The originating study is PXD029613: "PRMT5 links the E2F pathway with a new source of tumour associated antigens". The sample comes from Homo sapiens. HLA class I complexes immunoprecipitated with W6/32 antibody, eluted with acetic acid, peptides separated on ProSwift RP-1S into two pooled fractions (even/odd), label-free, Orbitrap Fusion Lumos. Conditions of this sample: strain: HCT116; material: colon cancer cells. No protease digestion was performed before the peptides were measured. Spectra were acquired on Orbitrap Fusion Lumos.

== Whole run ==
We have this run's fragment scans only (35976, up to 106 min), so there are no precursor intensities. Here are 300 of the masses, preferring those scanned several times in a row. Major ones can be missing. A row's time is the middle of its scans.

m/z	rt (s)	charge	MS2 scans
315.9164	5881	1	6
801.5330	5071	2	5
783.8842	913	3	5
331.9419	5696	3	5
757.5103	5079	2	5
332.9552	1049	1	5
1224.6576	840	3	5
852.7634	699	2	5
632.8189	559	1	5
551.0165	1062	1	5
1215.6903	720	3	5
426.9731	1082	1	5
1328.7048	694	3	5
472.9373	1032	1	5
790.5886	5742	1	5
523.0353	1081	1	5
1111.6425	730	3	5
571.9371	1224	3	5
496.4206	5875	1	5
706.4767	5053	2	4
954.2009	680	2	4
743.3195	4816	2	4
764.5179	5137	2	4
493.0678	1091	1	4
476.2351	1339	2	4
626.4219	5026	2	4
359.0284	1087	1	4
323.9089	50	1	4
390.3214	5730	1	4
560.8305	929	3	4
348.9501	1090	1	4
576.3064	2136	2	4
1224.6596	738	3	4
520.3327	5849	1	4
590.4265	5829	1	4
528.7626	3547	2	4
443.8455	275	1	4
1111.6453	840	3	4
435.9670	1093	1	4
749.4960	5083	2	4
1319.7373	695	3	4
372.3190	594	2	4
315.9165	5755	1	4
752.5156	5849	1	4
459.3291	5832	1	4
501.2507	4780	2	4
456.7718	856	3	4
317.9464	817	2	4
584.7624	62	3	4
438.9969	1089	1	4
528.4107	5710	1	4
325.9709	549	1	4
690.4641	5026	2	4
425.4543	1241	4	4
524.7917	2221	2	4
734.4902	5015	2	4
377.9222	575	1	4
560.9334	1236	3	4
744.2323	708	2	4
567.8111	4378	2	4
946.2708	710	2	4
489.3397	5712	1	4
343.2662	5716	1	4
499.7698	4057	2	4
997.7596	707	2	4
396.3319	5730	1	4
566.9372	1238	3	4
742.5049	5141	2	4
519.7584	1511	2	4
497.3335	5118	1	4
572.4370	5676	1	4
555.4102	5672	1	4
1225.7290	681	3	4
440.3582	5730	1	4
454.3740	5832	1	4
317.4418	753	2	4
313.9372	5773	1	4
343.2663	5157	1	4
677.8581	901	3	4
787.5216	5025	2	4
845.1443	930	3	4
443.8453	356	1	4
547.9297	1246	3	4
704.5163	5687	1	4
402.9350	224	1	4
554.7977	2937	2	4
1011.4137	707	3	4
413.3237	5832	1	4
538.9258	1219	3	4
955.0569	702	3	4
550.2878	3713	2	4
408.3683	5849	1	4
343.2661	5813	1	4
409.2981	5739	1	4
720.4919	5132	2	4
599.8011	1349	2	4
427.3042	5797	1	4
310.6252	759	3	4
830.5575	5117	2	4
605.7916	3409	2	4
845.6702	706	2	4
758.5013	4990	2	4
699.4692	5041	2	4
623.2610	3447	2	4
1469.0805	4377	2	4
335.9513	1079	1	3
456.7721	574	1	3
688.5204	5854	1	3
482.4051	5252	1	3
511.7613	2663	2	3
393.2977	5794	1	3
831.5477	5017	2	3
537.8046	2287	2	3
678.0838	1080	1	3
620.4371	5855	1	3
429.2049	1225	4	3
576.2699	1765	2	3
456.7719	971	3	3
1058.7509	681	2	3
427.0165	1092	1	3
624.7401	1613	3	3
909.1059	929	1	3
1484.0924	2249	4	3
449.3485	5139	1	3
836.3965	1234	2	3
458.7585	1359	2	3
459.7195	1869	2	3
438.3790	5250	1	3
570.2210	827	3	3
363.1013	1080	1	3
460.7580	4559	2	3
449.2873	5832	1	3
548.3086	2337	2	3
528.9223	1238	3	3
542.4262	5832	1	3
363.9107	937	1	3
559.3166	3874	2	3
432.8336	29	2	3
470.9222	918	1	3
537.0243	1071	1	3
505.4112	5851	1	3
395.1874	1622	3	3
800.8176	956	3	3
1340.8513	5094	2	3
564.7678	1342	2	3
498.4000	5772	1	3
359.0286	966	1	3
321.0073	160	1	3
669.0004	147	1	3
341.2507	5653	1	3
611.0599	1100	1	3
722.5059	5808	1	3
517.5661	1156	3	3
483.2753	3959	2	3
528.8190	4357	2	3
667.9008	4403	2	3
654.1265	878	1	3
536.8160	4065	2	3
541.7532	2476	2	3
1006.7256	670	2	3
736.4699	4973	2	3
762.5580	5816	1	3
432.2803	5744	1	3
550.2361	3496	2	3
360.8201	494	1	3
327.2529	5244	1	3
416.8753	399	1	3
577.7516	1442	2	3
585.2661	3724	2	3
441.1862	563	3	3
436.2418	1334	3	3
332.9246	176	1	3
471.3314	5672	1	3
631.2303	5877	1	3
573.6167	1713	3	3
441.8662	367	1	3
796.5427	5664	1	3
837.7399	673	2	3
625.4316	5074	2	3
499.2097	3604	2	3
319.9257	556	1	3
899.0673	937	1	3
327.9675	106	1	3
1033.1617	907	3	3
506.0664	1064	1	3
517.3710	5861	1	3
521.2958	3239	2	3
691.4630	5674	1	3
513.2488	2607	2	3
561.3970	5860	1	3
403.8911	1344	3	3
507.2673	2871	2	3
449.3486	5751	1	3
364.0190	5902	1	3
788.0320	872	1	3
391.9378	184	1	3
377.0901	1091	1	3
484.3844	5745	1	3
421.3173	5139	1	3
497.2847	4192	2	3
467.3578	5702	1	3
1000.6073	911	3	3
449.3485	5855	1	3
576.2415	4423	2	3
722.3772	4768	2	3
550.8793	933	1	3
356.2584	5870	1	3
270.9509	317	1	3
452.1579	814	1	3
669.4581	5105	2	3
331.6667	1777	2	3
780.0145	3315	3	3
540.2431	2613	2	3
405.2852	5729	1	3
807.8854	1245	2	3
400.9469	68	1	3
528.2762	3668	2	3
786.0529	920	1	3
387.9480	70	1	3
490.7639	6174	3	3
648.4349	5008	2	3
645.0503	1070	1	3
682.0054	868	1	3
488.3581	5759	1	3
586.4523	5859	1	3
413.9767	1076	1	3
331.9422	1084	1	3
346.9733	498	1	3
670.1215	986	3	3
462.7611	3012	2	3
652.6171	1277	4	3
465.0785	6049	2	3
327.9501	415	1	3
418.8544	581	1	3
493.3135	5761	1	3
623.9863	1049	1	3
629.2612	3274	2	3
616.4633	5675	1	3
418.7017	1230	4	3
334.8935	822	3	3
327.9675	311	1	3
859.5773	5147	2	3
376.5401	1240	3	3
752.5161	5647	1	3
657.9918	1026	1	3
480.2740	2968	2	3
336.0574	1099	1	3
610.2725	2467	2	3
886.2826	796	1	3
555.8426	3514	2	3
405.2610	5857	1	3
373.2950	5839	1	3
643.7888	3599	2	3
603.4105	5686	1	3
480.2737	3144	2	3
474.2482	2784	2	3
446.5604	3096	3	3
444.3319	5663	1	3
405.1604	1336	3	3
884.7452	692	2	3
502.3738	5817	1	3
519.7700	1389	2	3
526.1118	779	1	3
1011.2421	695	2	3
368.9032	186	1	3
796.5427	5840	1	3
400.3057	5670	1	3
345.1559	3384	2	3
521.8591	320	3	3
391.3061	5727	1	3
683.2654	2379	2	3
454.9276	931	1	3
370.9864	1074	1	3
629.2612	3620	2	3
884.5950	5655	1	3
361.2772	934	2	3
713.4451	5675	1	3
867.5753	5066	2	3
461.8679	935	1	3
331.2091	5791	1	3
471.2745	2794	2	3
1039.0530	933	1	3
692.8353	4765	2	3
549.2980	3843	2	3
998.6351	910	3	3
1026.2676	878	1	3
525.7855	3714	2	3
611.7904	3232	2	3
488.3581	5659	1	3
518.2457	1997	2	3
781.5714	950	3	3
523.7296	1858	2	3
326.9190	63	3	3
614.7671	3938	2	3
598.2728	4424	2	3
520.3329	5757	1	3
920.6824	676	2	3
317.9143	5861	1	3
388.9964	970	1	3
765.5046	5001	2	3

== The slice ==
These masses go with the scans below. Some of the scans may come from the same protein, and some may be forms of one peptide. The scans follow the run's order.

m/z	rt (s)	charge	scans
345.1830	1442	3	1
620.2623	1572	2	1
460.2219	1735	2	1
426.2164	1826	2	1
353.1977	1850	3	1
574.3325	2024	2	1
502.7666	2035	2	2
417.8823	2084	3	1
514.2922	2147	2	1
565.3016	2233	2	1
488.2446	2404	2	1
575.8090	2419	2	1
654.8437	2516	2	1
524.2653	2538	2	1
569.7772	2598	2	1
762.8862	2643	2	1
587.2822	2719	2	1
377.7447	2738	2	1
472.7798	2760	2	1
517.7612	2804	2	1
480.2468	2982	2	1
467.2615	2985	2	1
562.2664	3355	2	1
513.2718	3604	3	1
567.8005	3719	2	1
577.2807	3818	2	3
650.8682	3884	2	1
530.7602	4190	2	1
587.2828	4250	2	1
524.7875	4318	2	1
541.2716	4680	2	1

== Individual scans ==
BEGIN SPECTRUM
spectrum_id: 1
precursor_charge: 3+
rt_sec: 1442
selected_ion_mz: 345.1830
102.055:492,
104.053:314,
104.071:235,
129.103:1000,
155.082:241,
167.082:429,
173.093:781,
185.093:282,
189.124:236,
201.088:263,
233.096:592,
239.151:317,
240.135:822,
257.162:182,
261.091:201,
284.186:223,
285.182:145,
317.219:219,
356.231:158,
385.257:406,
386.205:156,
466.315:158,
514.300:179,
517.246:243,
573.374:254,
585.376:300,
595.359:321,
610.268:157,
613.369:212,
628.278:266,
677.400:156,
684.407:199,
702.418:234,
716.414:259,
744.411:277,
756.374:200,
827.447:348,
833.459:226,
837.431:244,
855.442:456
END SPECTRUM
Labelled peaks: 189.124 y2, 317.219 y3, 573.374 y5, 702.418 y6, 833.459 y7, 201.088 b2, 684.407 y6-H2O, 173.093 a2, 356.231 QKV internal, 385.257 KQK internal, 386.205 EKQ internal, 514.300 EKQK internal, 517.246 MEKQ internal, 102.055 Imm-E, 104.053 Imm-M
Peptide: AEMEKQKVA
How sure: high, 99%

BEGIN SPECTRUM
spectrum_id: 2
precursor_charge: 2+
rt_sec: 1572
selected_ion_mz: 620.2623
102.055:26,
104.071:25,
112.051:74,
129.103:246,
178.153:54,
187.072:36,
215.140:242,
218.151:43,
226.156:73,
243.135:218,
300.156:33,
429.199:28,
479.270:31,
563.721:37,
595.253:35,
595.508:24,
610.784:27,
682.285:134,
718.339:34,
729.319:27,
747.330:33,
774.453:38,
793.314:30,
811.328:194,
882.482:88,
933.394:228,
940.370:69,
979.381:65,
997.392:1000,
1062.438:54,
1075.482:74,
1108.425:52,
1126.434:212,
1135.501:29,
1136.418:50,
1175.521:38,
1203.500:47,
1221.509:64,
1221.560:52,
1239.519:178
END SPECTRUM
Labelled peaks: 595.253 y5, 682.285 y6, 811.328 y7, 940.370 y8, 997.392 y9, 1126.434 y10, 563.721 y10^2, 243.135 b2, 300.156 b3, 429.199 b4, 187.072 y2-H2O, 747.330 y7-CH4SO, 793.314 y7-H2O, 933.394 y9-CH4SO, 979.381 y9-H2O, 1062.438 y10-CH4SO, 1108.425 y10-H2O, 215.140 a2, 1239.519 precursor, 102.055 Imm-E
Peptide: LEGEESRM(+15.99)SGE
How sure: high, 99%

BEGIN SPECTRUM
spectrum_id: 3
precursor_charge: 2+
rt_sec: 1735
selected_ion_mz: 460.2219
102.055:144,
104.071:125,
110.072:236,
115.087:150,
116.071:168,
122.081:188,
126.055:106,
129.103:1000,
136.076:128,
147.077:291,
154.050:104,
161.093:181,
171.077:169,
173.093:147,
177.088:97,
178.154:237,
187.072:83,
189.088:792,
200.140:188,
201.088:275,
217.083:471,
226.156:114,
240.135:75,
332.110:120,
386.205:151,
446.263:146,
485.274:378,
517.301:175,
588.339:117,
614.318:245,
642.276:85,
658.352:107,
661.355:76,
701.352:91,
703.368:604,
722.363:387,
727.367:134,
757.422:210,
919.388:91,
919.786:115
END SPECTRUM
Labelled peaks: 446.263 y4, 517.301 y5, 588.339 y6, 703.368 y7, 217.083 b2, 332.110 b3, 701.352 b7, 201.088 y2-H2O, 189.088 a2, 386.205 DAAK internal, 102.055 Imm-E
Peptide: SEDAAKVEA
How sure: high, 99%

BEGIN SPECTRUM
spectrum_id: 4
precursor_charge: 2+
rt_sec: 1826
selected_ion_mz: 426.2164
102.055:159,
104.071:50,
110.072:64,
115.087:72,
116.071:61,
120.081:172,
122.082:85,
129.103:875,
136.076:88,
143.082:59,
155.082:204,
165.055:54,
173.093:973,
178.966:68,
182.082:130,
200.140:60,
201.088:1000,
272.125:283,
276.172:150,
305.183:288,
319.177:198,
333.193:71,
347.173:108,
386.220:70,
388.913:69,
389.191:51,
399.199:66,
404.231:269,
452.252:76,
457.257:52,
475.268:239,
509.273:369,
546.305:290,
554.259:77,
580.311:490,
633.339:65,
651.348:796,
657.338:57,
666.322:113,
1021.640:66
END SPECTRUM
Labelled peaks: 305.183 y3, 452.252 y4, 509.273 y5, 580.311 y6, 651.348 y7, 201.088 b2, 272.125 b3, 633.339 y7-H2O, 657.338 b7-H2O, 173.093 a2, 115.087 AA-CO internal, 143.082 AA internal, 200.140 KA internal, 276.172 FK internal, 333.193 GFK internal, 347.173 AAGF internal, 404.231 AGFK internal, 102.055 Imm-E, 120.081 Imm-F
Peptide: AEAAGFKAS
How sure: high, 99%

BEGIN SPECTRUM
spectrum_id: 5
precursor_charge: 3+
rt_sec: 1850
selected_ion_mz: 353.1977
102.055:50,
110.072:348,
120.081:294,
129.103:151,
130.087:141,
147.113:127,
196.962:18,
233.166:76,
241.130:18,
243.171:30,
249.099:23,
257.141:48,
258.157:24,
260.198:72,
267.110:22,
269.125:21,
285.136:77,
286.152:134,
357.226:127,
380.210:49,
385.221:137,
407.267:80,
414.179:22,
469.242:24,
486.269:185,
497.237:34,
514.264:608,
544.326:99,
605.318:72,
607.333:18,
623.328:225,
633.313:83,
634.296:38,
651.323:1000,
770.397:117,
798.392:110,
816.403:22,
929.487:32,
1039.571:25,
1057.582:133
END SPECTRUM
Labelled peaks: 147.113 y1, 260.198 y2, 407.267 y3, 544.326 y4, 286.152 b2, 385.221 b3, 514.264 b4, 651.323 b5, 798.392 b6, 129.103 y1-H2O, 130.087 y1-NH3, 243.171 y2-NH3, 269.125 b2-NH3, 497.237 b4-NH3, 633.313 b5-H2O, 634.296 b5-NH3, 258.157 a2, 357.226 a3, 486.269 a4, 623.328 a5, 770.397 a6, 1057.582 precursor, 249.099 EH-H2O internal, 257.141 HF-CO internal, 267.110 EH internal, 285.136 HF internal, 414.179 EHF internal, 102.055 Imm-E, 110.072 Imm-H, 120.081 Imm-F
Peptide: REVEHFLK
How sure: high, 99%

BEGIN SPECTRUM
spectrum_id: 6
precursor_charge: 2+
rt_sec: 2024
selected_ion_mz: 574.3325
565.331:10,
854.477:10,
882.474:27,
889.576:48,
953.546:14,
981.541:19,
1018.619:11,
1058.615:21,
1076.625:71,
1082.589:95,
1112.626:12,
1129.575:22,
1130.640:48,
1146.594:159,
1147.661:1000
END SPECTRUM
Labelled peaks: 889.576 y7, 1018.619 y8, 1058.615 b8, 565.331 precursor-H2O^2, 1147.661 precursor
Peptide: EEVLRKFRA
How sure: fairly high, 90%

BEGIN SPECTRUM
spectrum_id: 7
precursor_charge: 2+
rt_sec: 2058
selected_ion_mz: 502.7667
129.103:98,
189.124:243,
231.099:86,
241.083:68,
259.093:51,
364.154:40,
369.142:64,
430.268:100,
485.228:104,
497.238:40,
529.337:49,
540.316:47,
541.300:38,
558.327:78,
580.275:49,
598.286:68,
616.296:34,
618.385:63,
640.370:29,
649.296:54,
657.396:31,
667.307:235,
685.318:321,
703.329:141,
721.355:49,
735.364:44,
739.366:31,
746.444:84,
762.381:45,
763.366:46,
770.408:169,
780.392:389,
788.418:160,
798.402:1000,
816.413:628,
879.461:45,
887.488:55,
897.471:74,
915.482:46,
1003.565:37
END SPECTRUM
Labelled peaks: 189.124 y2, 618.385 y6, 746.444 y7, 259.093 b2, 616.296 b5, 703.329 b6, 816.413 b7, 915.482 b8, 241.083 b2-H2O, 369.142 b3-H2O, 497.238 b4-H2O, 598.286 b5-H2O, 685.318 b6-H2O, 798.402 b7-H2O, 897.471 b8-H2O, 231.099 a2, 788.418 a7, 887.488 a8, 430.268 KTSL internal
Peptide: EEQKTSLVA
How sure: high, 99%

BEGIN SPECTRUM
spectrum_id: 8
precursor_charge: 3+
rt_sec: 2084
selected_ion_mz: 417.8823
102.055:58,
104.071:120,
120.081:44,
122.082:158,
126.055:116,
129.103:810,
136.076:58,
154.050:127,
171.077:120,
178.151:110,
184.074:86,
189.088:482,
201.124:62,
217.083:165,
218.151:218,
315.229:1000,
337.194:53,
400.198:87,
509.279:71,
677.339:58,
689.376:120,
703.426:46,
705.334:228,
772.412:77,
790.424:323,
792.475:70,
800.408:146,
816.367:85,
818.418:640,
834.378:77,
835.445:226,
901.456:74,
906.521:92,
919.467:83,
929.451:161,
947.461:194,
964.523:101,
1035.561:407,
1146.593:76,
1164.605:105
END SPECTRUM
Labelled peaks: 218.151 y2, 792.475 y7, 906.521 y8, 1035.561 y9, 1164.605 y10, 217.083 b2, 201.124 y2-NH3, 509.279 y9-H2O^2, 1146.593 y10-H2O, 189.088 a2, 102.055 Imm-E, 136.076 Imm-Y
Peptide: SEENYRAAIKA
How sure: high, 99%

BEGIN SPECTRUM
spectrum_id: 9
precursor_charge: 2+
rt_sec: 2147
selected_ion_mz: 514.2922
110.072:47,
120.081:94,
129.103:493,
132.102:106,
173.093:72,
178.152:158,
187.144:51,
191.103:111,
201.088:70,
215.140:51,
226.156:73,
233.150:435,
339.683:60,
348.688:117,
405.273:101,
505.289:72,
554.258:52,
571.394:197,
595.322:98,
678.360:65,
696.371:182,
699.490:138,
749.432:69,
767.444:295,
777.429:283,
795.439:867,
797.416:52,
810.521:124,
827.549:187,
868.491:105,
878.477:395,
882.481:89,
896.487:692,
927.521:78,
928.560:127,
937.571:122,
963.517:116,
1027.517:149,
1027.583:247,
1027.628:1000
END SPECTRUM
Labelled peaks: 132.102 y1, 233.150 y2, 595.322 b5, 696.371 b6, 348.688 b6^2, 795.439 b7, 896.487 b8, 215.140 y2-H2O, 678.360 b6-H2O, 339.683 b6-H2O^2, 777.429 b7-H2O, 878.477 b8-H2O, 767.444 a7, 868.491 a8, 505.289 precursor-H2O^2, 1027.583 precursor, 110.072 Imm-H
Peptide: KLSHETVTI
How sure: high, 98%

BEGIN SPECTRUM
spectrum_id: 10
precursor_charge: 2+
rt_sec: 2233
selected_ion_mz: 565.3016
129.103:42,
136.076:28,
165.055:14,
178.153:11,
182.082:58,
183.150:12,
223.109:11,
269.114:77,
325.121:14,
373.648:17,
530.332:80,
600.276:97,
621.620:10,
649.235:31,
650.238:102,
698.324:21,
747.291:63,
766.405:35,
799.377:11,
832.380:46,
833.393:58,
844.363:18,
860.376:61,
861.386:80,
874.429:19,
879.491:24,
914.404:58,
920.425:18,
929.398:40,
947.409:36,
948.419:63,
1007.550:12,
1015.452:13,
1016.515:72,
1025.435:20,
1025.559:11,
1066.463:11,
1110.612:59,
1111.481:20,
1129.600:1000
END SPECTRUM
Labelled peaks: 530.332 y4, 874.429 y7, 600.276 b5, 1129.600 precursor
Peptide: VRDNDIREL
How sure: low, 50%
Competing matches: LVFLGM(+15.99)ALSY, very low, 20%
Different peptides fit this precursor.

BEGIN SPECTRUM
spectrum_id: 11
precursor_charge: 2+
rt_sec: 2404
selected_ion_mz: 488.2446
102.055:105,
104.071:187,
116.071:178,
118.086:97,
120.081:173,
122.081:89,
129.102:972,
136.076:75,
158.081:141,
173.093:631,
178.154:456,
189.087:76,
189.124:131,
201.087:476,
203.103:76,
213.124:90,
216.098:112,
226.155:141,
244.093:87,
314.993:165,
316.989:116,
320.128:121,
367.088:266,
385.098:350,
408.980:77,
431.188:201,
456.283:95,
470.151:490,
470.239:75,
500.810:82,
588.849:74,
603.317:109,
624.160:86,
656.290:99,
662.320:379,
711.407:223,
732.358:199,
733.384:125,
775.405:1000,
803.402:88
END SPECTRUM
Labelled peaks: 116.071 y1, 173.093 y2, 320.128 y3, 662.320 y6, 775.405 y7, 201.087 b2, 803.402 b7, 711.407 y7-CH4SO, 456.283 LDKV internal, 102.055 Imm-E
Peptide: AELDKVM(+15.99)GP
How sure: high, 99%

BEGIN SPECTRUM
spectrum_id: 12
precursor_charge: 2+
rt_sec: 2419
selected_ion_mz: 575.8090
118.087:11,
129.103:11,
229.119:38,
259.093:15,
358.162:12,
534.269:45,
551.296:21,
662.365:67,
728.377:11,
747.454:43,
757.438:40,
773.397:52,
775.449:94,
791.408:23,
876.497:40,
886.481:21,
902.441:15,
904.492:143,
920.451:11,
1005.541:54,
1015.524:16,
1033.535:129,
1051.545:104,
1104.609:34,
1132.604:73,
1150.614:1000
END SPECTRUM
Labelled peaks: 118.087 y1, 534.269 b4, 662.365 b5, 775.449 b6, 904.492 b7, 1033.535 b8, 229.119 y2-H2O, 358.162 y3-H2O, 757.438 b6-H2O, 886.481 b7-H2O, 1015.524 b8-H2O, 747.454 a6, 876.497 a7, 1005.541 a8, 1150.614 precursor
Peptide: RTFEKIEEV
How sure: high, 99%

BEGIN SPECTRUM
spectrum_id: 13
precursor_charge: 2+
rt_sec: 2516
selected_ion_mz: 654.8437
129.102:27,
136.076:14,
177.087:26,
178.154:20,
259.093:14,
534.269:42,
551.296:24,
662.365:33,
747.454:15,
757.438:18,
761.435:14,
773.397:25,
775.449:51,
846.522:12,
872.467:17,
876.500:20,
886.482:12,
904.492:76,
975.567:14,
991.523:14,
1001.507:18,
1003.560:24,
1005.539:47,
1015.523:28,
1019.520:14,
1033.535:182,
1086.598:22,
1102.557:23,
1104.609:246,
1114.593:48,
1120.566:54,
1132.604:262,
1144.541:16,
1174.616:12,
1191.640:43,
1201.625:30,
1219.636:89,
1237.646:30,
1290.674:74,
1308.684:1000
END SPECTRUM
Against scan 12, the neutral mass is about 158.07 Da heavier. Shared peaks include that scan's b4, b5, b6, b7 and b8.
Labelled peaks: 177.087 y2, 534.269 b4, 662.365 b5, 775.449 b6, 904.492 b7, 1033.535 b8, 1132.604 b9, 1219.636 b10, 757.438 b6-H2O, 886.482 b7-H2O, 1015.523 b8-H2O, 1114.593 b9-H2O, 1201.625 b10-H2O, 747.454 a6, 876.500 a7, 1005.539 a8, 1104.609 a9, 1191.640 a10, 1308.684 precursor
Peptide: RTFEKIEEVSA
How sure: high, 99%

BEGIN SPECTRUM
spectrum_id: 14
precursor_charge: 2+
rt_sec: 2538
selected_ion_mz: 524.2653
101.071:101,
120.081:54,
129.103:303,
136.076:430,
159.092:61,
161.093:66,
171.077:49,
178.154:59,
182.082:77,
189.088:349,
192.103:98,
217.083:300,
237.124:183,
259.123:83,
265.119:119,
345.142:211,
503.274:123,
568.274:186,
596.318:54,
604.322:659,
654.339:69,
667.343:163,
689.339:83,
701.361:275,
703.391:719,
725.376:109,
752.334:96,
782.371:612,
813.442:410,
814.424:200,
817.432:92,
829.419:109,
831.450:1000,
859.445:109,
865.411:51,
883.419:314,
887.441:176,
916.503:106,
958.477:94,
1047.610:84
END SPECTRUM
Labelled peaks: 161.093 y2, 503.274 y4, 604.322 y5, 703.391 y6, 831.450 y7, 217.083 b2, 345.142 b3, 701.361 b6, 887.441 b7, 958.477 b8, 813.442 y7-H2O, 814.424 y7-NH3, 189.088 a2, 859.445 a7, 101.071 Imm-Q, 159.092 Imm-W
Peptide: SEQVTRWAA
How sure: high, 99%

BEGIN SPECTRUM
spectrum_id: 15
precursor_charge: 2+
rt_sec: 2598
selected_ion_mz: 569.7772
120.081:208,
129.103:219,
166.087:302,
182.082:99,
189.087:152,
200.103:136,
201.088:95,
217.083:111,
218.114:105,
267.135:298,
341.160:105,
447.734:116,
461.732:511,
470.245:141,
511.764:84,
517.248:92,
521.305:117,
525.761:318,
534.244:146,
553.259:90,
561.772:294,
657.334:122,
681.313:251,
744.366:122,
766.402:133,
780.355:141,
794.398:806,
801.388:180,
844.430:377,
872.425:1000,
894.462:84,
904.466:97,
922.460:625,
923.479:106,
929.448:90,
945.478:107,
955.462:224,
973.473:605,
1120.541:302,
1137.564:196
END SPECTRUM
Labelled peaks: 166.087 y1, 267.135 y2, 217.083 b2, 657.334 b6, 744.366 b7, 801.388 b8, 872.425 b9, 973.473 b10, 904.466 y9-H2O, 955.462 b10-H2O, 189.087 a2, 844.430 a9, 945.478 a10, 120.081 Imm-F
Peptide: SEGNRISGATF
How sure: high, 99%

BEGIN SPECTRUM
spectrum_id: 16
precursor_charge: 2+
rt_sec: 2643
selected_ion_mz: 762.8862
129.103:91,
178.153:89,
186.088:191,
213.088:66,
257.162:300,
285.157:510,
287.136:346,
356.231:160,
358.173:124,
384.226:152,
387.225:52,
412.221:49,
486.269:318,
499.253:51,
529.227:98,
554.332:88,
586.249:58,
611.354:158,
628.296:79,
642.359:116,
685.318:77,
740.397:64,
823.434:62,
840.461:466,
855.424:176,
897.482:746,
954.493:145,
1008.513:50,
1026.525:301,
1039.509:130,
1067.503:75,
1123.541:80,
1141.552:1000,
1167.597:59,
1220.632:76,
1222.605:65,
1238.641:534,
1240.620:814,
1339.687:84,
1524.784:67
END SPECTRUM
Labelled peaks: 287.136 y3, 358.173 y4, 486.269 y5, 642.359 y7, 840.461 y9, 897.482 y10, 1026.525 y11, 1141.552 y12, 1240.620 y13, 1339.687 y14, 186.088 b3, 285.157 b4, 384.226 b5, 499.253 b6, 628.296 b7, 685.318 b8, 1039.509 b12, 1167.597 b13, 1238.641 b14, 823.434 y9-NH3, 412.221 y9-NH3^2, 1008.513 y11-H2O, 1123.541 y12-H2O, 1222.605 y13-H2O, 1220.632 b14-H2O, 257.162 a4, 356.231 a5, 213.088 PD internal, 554.332 PTGVKA internal
Peptide: GGAVVDEGPTGVKAPDG-(-0.98)
How sure: high, 99%

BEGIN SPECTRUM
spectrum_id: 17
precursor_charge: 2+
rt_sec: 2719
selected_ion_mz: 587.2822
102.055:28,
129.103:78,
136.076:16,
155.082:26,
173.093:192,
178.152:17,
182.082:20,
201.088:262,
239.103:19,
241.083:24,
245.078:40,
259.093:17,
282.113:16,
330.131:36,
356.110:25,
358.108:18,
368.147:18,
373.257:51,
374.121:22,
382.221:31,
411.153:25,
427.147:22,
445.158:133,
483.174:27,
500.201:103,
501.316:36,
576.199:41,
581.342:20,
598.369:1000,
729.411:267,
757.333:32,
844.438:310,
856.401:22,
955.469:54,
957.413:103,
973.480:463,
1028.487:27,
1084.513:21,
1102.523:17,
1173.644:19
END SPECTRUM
Labelled peaks: 373.257 y3, 501.316 y4, 598.369 y5, 729.411 y6, 844.438 y7, 973.480 y8, 1102.523 y9, 201.088 b2, 330.131 b3, 445.158 b4, 576.199 b5, 957.413 b8, 581.342 y5-NH3, 955.469 y8-H2O, 1084.513 y9-H2O, 427.147 b4-H2O, 173.093 a2, 241.083 EE-H2O internal, 245.078 ED internal, 259.093 EE internal, 356.110 EED-H2O internal, 374.121 EED internal, 382.221 PQR internal, 102.055 Imm-E
Peptide: AEEDMPQRVV
How sure: high, 99%

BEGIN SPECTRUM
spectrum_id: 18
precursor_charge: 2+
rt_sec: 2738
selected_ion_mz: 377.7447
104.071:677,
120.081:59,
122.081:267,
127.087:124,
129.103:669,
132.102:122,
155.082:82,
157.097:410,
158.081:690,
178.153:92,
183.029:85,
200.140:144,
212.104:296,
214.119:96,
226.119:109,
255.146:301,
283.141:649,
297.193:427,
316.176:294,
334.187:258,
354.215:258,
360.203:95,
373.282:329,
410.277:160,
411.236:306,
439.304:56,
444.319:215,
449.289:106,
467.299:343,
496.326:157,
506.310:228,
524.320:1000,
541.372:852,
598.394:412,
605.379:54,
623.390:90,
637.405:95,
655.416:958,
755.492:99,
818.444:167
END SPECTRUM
Labelled peaks: 132.102 y1, 373.282 y3, 444.319 y4, 541.372 y5, 598.394 y6, 655.416 y7, 157.097 b2, 214.119 b3, 623.390 b7, 605.379 b7-H2O, 129.103 a2, 212.104 GGP internal, 226.119 GPA internal, 283.141 GGPA internal, 297.193 PAK internal, 354.215 GPAK internal, 410.277 PAKL internal
Peptide: VGGPAKLL
How sure: high, 99%

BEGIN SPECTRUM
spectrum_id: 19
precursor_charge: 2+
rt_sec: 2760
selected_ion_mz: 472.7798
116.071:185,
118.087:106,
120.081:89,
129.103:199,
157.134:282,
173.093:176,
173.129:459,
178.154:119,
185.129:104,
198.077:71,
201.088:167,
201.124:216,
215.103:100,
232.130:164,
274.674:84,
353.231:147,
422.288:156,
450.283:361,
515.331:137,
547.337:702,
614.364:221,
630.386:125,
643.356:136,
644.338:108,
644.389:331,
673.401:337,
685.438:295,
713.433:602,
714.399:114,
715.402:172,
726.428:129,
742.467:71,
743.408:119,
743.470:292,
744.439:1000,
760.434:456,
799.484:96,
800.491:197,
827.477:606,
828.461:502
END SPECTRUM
Labelled peaks: 118.087 y1, 232.130 y2, 673.401 y6, 760.434 y7, 185.129 b2, 614.364 b6, 713.433 b7, 827.477 b8, 215.103 y2-NH3, 743.408 y7-NH3, 157.134 a2, 685.438 a7, 799.484 a8
Peptide: ALSRVSVNV
How sure: high, 99%

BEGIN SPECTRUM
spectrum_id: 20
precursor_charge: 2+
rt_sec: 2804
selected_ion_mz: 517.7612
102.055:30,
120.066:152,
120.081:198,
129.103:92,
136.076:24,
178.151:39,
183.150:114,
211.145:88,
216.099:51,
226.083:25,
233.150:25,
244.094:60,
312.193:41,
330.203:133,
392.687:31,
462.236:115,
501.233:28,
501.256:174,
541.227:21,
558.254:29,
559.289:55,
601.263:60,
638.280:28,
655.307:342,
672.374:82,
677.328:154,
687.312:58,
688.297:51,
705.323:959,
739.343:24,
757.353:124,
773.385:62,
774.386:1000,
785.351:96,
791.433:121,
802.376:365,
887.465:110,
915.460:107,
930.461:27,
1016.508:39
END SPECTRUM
Labelled peaks: 120.066 y1, 233.150 y2, 330.203 y3, 791.433 y7, 244.094 b2, 501.233 b4, 558.254 b5, 705.323 b6, 802.376 b7, 915.460 b8, 102.055 y1-H2O, 312.193 y3-H2O, 226.083 b2-H2O, 541.227 b5-NH3, 687.312 b6-H2O, 688.297 b6-NH3, 785.351 b7-NH3, 392.687 b7-H2O^2, 216.099 a2, 677.328 a6, 774.386 a7, 887.465 a8, 183.150 PI-CO internal, 211.145 PI internal, 462.236 KEGF internal, 120.081 Imm-F
Peptide: NEKEGFPIT
How sure: high, 99%

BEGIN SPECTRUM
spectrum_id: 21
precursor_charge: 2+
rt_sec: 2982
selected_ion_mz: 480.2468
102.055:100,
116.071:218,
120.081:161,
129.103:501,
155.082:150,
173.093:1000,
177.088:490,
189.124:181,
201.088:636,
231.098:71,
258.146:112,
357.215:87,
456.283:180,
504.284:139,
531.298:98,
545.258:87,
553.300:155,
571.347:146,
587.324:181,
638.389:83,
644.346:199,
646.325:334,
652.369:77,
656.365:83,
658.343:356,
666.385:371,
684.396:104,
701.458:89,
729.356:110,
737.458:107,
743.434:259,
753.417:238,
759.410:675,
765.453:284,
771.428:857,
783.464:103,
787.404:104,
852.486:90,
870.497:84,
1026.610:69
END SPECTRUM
Compared with scan 11, the neutral mass is about 16.00 Da lighter. Shared peaks include that scan's b2, y1 and y2. Moved by the same mass: that scan's b7 to 787.404, y6 to 646.325, y7 to 759.410.
Labelled peaks: 116.071 y1, 173.093 y2, 531.298 y5, 646.325 y6, 759.410 y7, 201.088 b2, 656.365 b6, 787.404 b7, 155.082 y2-H2O, 357.215 LDK internal, 456.283 LDKV internal, 102.055 Imm-E
Peptide: AELDKVMGP
How sure: high, 99%

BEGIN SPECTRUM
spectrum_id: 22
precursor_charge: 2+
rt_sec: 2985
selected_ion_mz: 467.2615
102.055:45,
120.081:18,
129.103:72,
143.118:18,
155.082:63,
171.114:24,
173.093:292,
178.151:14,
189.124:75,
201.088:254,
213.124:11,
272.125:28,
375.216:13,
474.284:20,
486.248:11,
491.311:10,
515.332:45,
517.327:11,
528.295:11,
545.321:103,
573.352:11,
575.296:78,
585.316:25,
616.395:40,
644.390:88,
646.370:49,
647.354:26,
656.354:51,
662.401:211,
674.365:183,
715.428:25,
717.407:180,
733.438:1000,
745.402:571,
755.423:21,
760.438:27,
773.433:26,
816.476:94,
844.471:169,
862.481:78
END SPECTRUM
Labelled peaks: 189.124 y2, 515.332 y5, 662.401 y6, 733.438 y7, 862.481 y8, 201.088 b2, 272.125 b3, 575.296 b5, 674.365 b6, 745.402 b7, 844.471 b8, 171.114 y2-H2O, 656.354 b6-H2O, 173.093 a2, 646.370 a6, 717.407 a7, 816.476 a8, 375.216 AFR internal, 474.284 AFRV internal, 102.055 Imm-E, 120.081 Imm-F
Peptide: AEAFRVAVA
How sure: high, 99%

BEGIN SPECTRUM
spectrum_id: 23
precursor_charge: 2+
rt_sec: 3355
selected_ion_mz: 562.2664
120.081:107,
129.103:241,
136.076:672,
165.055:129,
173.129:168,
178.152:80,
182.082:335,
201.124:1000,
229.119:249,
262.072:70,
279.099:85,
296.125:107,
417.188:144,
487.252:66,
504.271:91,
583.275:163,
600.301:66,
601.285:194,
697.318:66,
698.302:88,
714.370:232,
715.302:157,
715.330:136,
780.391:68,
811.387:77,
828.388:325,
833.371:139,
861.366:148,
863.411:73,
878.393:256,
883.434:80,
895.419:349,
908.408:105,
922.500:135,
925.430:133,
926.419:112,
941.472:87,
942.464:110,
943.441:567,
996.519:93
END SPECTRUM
Labelled peaks: 182.082 y1, 296.125 y2, 780.391 y6, 895.419 y7, 229.119 b2, 601.285 b5, 714.370 b6, 942.464 b8, 279.099 y2-NH3, 878.393 y7-NH3, 583.275 b5-H2O, 811.387 b7-NH3, 925.430 b8-NH3, 201.124 a2, 136.076 Imm-Y
Peptide: DLDKELNNY
How sure: high, 99%

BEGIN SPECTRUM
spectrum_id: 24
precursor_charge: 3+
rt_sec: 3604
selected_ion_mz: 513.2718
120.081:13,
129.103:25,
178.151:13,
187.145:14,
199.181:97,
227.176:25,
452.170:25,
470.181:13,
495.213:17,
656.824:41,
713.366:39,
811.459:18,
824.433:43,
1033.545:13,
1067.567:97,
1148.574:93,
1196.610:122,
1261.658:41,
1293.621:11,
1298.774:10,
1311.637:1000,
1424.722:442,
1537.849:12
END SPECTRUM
Labelled peaks: 824.433 y6, 1067.567 y8, 1196.610 y9, 1311.637 y10, 1424.722 y11, 227.176 b2, 1293.621 y10-H2O, 199.181 a2, 120.081 Imm-F
Peptide: LLDESRPLFERY
How sure: fairly high, 90%

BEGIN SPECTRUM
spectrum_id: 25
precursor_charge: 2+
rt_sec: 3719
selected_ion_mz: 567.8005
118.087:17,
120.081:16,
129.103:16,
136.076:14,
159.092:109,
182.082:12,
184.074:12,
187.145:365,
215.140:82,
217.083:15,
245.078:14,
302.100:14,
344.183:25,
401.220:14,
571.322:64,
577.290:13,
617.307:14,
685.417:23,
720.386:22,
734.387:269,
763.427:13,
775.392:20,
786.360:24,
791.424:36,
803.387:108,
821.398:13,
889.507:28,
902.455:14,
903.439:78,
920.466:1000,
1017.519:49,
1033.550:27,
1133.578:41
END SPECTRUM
Labelled peaks: 118.087 y1, 344.183 y3, 571.322 y5, 734.387 y6, 920.466 y7, 1033.550 y8, 215.140 b2, 401.220 b3, 720.386 b5, 791.424 b6, 1017.519 b8, 902.455 y7-H2O, 903.439 y7-NH3, 187.145 a2, 763.427 a6, 577.290 WYRA internal, 136.076 Imm-Y, 159.092 Imm-W
Peptide: TLWYRAPEV
How sure: high, 99%

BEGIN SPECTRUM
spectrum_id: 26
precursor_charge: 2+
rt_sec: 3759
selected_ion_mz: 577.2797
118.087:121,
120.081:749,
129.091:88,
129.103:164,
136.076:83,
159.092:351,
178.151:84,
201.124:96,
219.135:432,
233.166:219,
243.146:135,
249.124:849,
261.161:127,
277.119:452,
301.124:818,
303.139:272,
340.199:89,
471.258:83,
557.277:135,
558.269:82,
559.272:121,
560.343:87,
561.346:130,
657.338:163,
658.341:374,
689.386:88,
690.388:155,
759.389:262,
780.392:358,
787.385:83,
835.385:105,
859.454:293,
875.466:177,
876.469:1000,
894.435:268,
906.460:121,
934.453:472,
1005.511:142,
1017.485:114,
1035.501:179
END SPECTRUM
Labelled peaks: 120.081 Imm-F, 136.076 Imm-Y
Peptide: NELENYFKP
How sure: low, 55%
Competing matches: GADGYVPKYSP, very low, 10%
Different peptides fit this precursor.

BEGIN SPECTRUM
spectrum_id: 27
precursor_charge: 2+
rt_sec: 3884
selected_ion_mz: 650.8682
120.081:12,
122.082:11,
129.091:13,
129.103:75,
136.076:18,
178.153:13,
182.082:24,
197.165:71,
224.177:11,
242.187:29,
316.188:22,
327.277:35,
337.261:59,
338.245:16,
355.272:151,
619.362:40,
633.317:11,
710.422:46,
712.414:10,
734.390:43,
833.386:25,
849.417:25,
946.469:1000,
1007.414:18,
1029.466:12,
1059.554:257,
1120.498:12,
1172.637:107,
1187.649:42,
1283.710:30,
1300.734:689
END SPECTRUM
Labelled peaks: 619.362 y5, 734.390 y6, 849.417 y7, 946.469 y8, 1059.554 y9, 1172.637 y10, 242.187 b2, 355.272 b3, 224.177 b2-H2O, 337.261 b3-H2O, 338.245 b3-NH3, 327.277 a3, 1300.734 precursor
Peptide: KLIPDDVMTRL
How sure: high, 99%

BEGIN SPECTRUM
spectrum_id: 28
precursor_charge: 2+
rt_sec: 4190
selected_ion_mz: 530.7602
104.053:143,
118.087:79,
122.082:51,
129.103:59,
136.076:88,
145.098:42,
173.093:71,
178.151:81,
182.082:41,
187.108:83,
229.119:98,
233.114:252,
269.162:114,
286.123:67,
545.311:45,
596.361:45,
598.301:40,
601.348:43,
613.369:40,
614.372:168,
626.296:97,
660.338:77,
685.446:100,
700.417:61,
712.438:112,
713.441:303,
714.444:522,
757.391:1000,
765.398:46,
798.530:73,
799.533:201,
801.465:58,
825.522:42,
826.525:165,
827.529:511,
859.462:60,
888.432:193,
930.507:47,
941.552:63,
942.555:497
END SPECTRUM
Labelled peaks: 269.162 y2, 545.311 y4, 660.338 y5, 757.391 y6, 888.432 y7, 173.093 b2, 286.123 b3-H2O, 145.098 a2, 626.296 PDLYH internal, 104.053 Imm-M, 136.076 Imm-Y
Peptide: ATMPDLYHL
How sure: high, 99%

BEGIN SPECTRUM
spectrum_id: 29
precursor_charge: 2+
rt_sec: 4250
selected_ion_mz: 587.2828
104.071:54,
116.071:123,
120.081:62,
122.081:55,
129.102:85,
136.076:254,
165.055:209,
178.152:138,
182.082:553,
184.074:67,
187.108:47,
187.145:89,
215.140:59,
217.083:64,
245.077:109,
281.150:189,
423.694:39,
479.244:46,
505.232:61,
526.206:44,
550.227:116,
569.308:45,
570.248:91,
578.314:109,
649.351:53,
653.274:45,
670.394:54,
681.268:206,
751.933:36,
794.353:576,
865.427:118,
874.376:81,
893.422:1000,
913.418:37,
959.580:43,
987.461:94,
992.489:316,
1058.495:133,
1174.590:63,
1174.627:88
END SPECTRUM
Labelled peaks: 182.082 y1, 281.150 y2, 245.077 b2, 550.227 b5, 681.268 b6, 794.353 b7, 893.422 b8, 992.489 b9, 217.083 a2, 653.274 a6, 865.427 a8, 479.244 PHML internal, 578.314 PHMLV internal, 136.076 Imm-Y
Peptide: DEAPHMLVVY
How sure: high, 99%

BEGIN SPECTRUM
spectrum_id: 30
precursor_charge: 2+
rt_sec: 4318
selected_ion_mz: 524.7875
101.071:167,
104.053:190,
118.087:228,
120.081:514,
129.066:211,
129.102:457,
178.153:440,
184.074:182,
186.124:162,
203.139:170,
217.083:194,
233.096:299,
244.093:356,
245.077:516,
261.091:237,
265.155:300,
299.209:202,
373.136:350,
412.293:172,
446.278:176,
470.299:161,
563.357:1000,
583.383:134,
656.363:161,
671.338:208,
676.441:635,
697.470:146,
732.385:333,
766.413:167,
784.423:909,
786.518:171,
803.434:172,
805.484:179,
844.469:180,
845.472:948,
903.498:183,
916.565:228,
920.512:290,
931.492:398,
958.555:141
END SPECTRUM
Labelled peaks: 118.087 y1, 265.155 y2, 563.357 y5, 676.441 y6, 805.484 y7, 920.512 y8, 129.066 b2, 244.093 b3, 373.136 b4, 671.338 b7, 784.423 b8, 931.492 b9, 766.413 b8-H2O, 101.071 a2, 903.498 a9, 186.124 GK internal, 217.083 DE-CO internal, 245.077 DE internal, 299.209 IGK internal, 412.293 IGKL internal, 446.278 GKLF internal, 120.081 Imm-F
Peptide: GADEIGKLFV
How sure: high, 99%

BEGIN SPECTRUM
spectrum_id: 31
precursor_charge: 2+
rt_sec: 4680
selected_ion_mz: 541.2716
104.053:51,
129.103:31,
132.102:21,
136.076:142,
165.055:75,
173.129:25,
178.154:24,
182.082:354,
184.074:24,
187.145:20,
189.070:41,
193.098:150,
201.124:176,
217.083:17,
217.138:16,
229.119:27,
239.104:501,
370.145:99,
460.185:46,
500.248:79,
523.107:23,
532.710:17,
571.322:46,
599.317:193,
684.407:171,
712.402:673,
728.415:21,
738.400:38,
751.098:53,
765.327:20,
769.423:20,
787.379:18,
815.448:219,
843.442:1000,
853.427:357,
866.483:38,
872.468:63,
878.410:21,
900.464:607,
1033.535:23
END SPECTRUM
Labelled peaks: 182.082 y1, 239.104 y2, 370.145 y3, 738.400 y6, 853.427 y7, 229.119 b2, 500.248 b4, 599.317 b5, 712.402 b6, 843.442 b7, 900.464 b8, 201.124 a2, 571.322 a5, 684.407 a6, 815.448 a7, 872.468 a8, 189.070 MG internal, 104.053 Imm-M, 136.076 Imm-Y
Peptide: DLDRVLMGY
How sure: high, 99%

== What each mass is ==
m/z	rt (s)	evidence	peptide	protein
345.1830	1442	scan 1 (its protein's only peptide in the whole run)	AEMEKQKVA	PTPN23 (rests on one peptide)
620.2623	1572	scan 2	LEGEESRM(+15.99)SGE	KRT1 (or a close relative), a contaminant
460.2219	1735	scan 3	SEDAAKVEA	CUL7
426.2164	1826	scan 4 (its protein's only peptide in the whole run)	AEAAGFKAS	IFT56 (rests on one peptide)
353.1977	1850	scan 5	REVEHFLK	SLC16A3
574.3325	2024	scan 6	EEVLRKFRA	DICER1
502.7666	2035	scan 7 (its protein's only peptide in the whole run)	EEQKTSLVA	WRN (rests on one peptide)
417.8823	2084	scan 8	SEENYRAAIKA	ODAD2
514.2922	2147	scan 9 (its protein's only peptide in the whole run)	KLSHETVTI	SNRPD1 (rests on one peptide)
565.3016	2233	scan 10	VRDNDIREL (uncertain)	TCP11L2, if the peptide is right
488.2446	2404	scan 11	AELDKVM(+15.99)GP	AFF4
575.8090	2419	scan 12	RTFEKIEEV	LIG1
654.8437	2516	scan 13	RTFEKIEEVSA	LIG1
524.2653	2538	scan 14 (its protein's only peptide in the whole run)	SEQVTRWAA	GABPA (rests on one peptide)
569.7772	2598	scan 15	SEGNRISGATF	PSMB5
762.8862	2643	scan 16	GGAVVDEGPTGVKAPDG-(-0.98)	SLC16A3
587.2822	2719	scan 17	AEEDMPQRVV	MDC1
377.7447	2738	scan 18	VGGPAKLL	MDC1
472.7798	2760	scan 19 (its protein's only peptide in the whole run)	ALSRVSVNV	TSEN2 (rests on one peptide)
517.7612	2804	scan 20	NEKEGFPIT	CDK9 (or a close relative)
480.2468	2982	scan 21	AELDKVMGP	AFF4
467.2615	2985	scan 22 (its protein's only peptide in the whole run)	AEAFRVAVA	HYAL1 (rests on one peptide)
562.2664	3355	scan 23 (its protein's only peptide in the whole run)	DLDKELNNY	NOP58 (rests on one peptide)
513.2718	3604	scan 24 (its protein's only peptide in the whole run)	LLDESRPLFERY	DOHH (rests on one peptide)
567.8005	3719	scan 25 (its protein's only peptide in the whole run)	TLWYRAPEV	CDK6 (or a close relative) (rests on one peptide)
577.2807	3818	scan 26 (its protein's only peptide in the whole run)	NELENYFKP (uncertain)	MPLKIP, if the peptide is right (rests on one peptide)
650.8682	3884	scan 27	KLIPDDVMTRL	AK3
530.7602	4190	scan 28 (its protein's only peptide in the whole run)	ATMPDLYHL	CTNNBL1 (rests on one peptide)
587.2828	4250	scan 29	DEAPHMLVVY	OSBPL10
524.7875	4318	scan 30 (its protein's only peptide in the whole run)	GADEIGKLFV	DAZAP1 (rests on one peptide)
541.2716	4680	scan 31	DLDRVLMGY	NISCH

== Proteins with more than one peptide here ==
- Scans 5 and 16: 2 peptides of Monocarboxylate transporter 4 (SLC16A3, O15427). These scans cover residues 2-18 and 441-448 of its 465 residues.
- Scans 12 and 13: 2 peptides of DNA ligase 1 (LIG1, P18858). These scans cover residues 294-304 of its 919 residues.
- Scans 17 and 18: 2 peptides of Mediator of DNA damage checkpoint protein 1 (MDC1, Q14676). These scans cover residues 431-440 and 556-563 of its 2089 residues.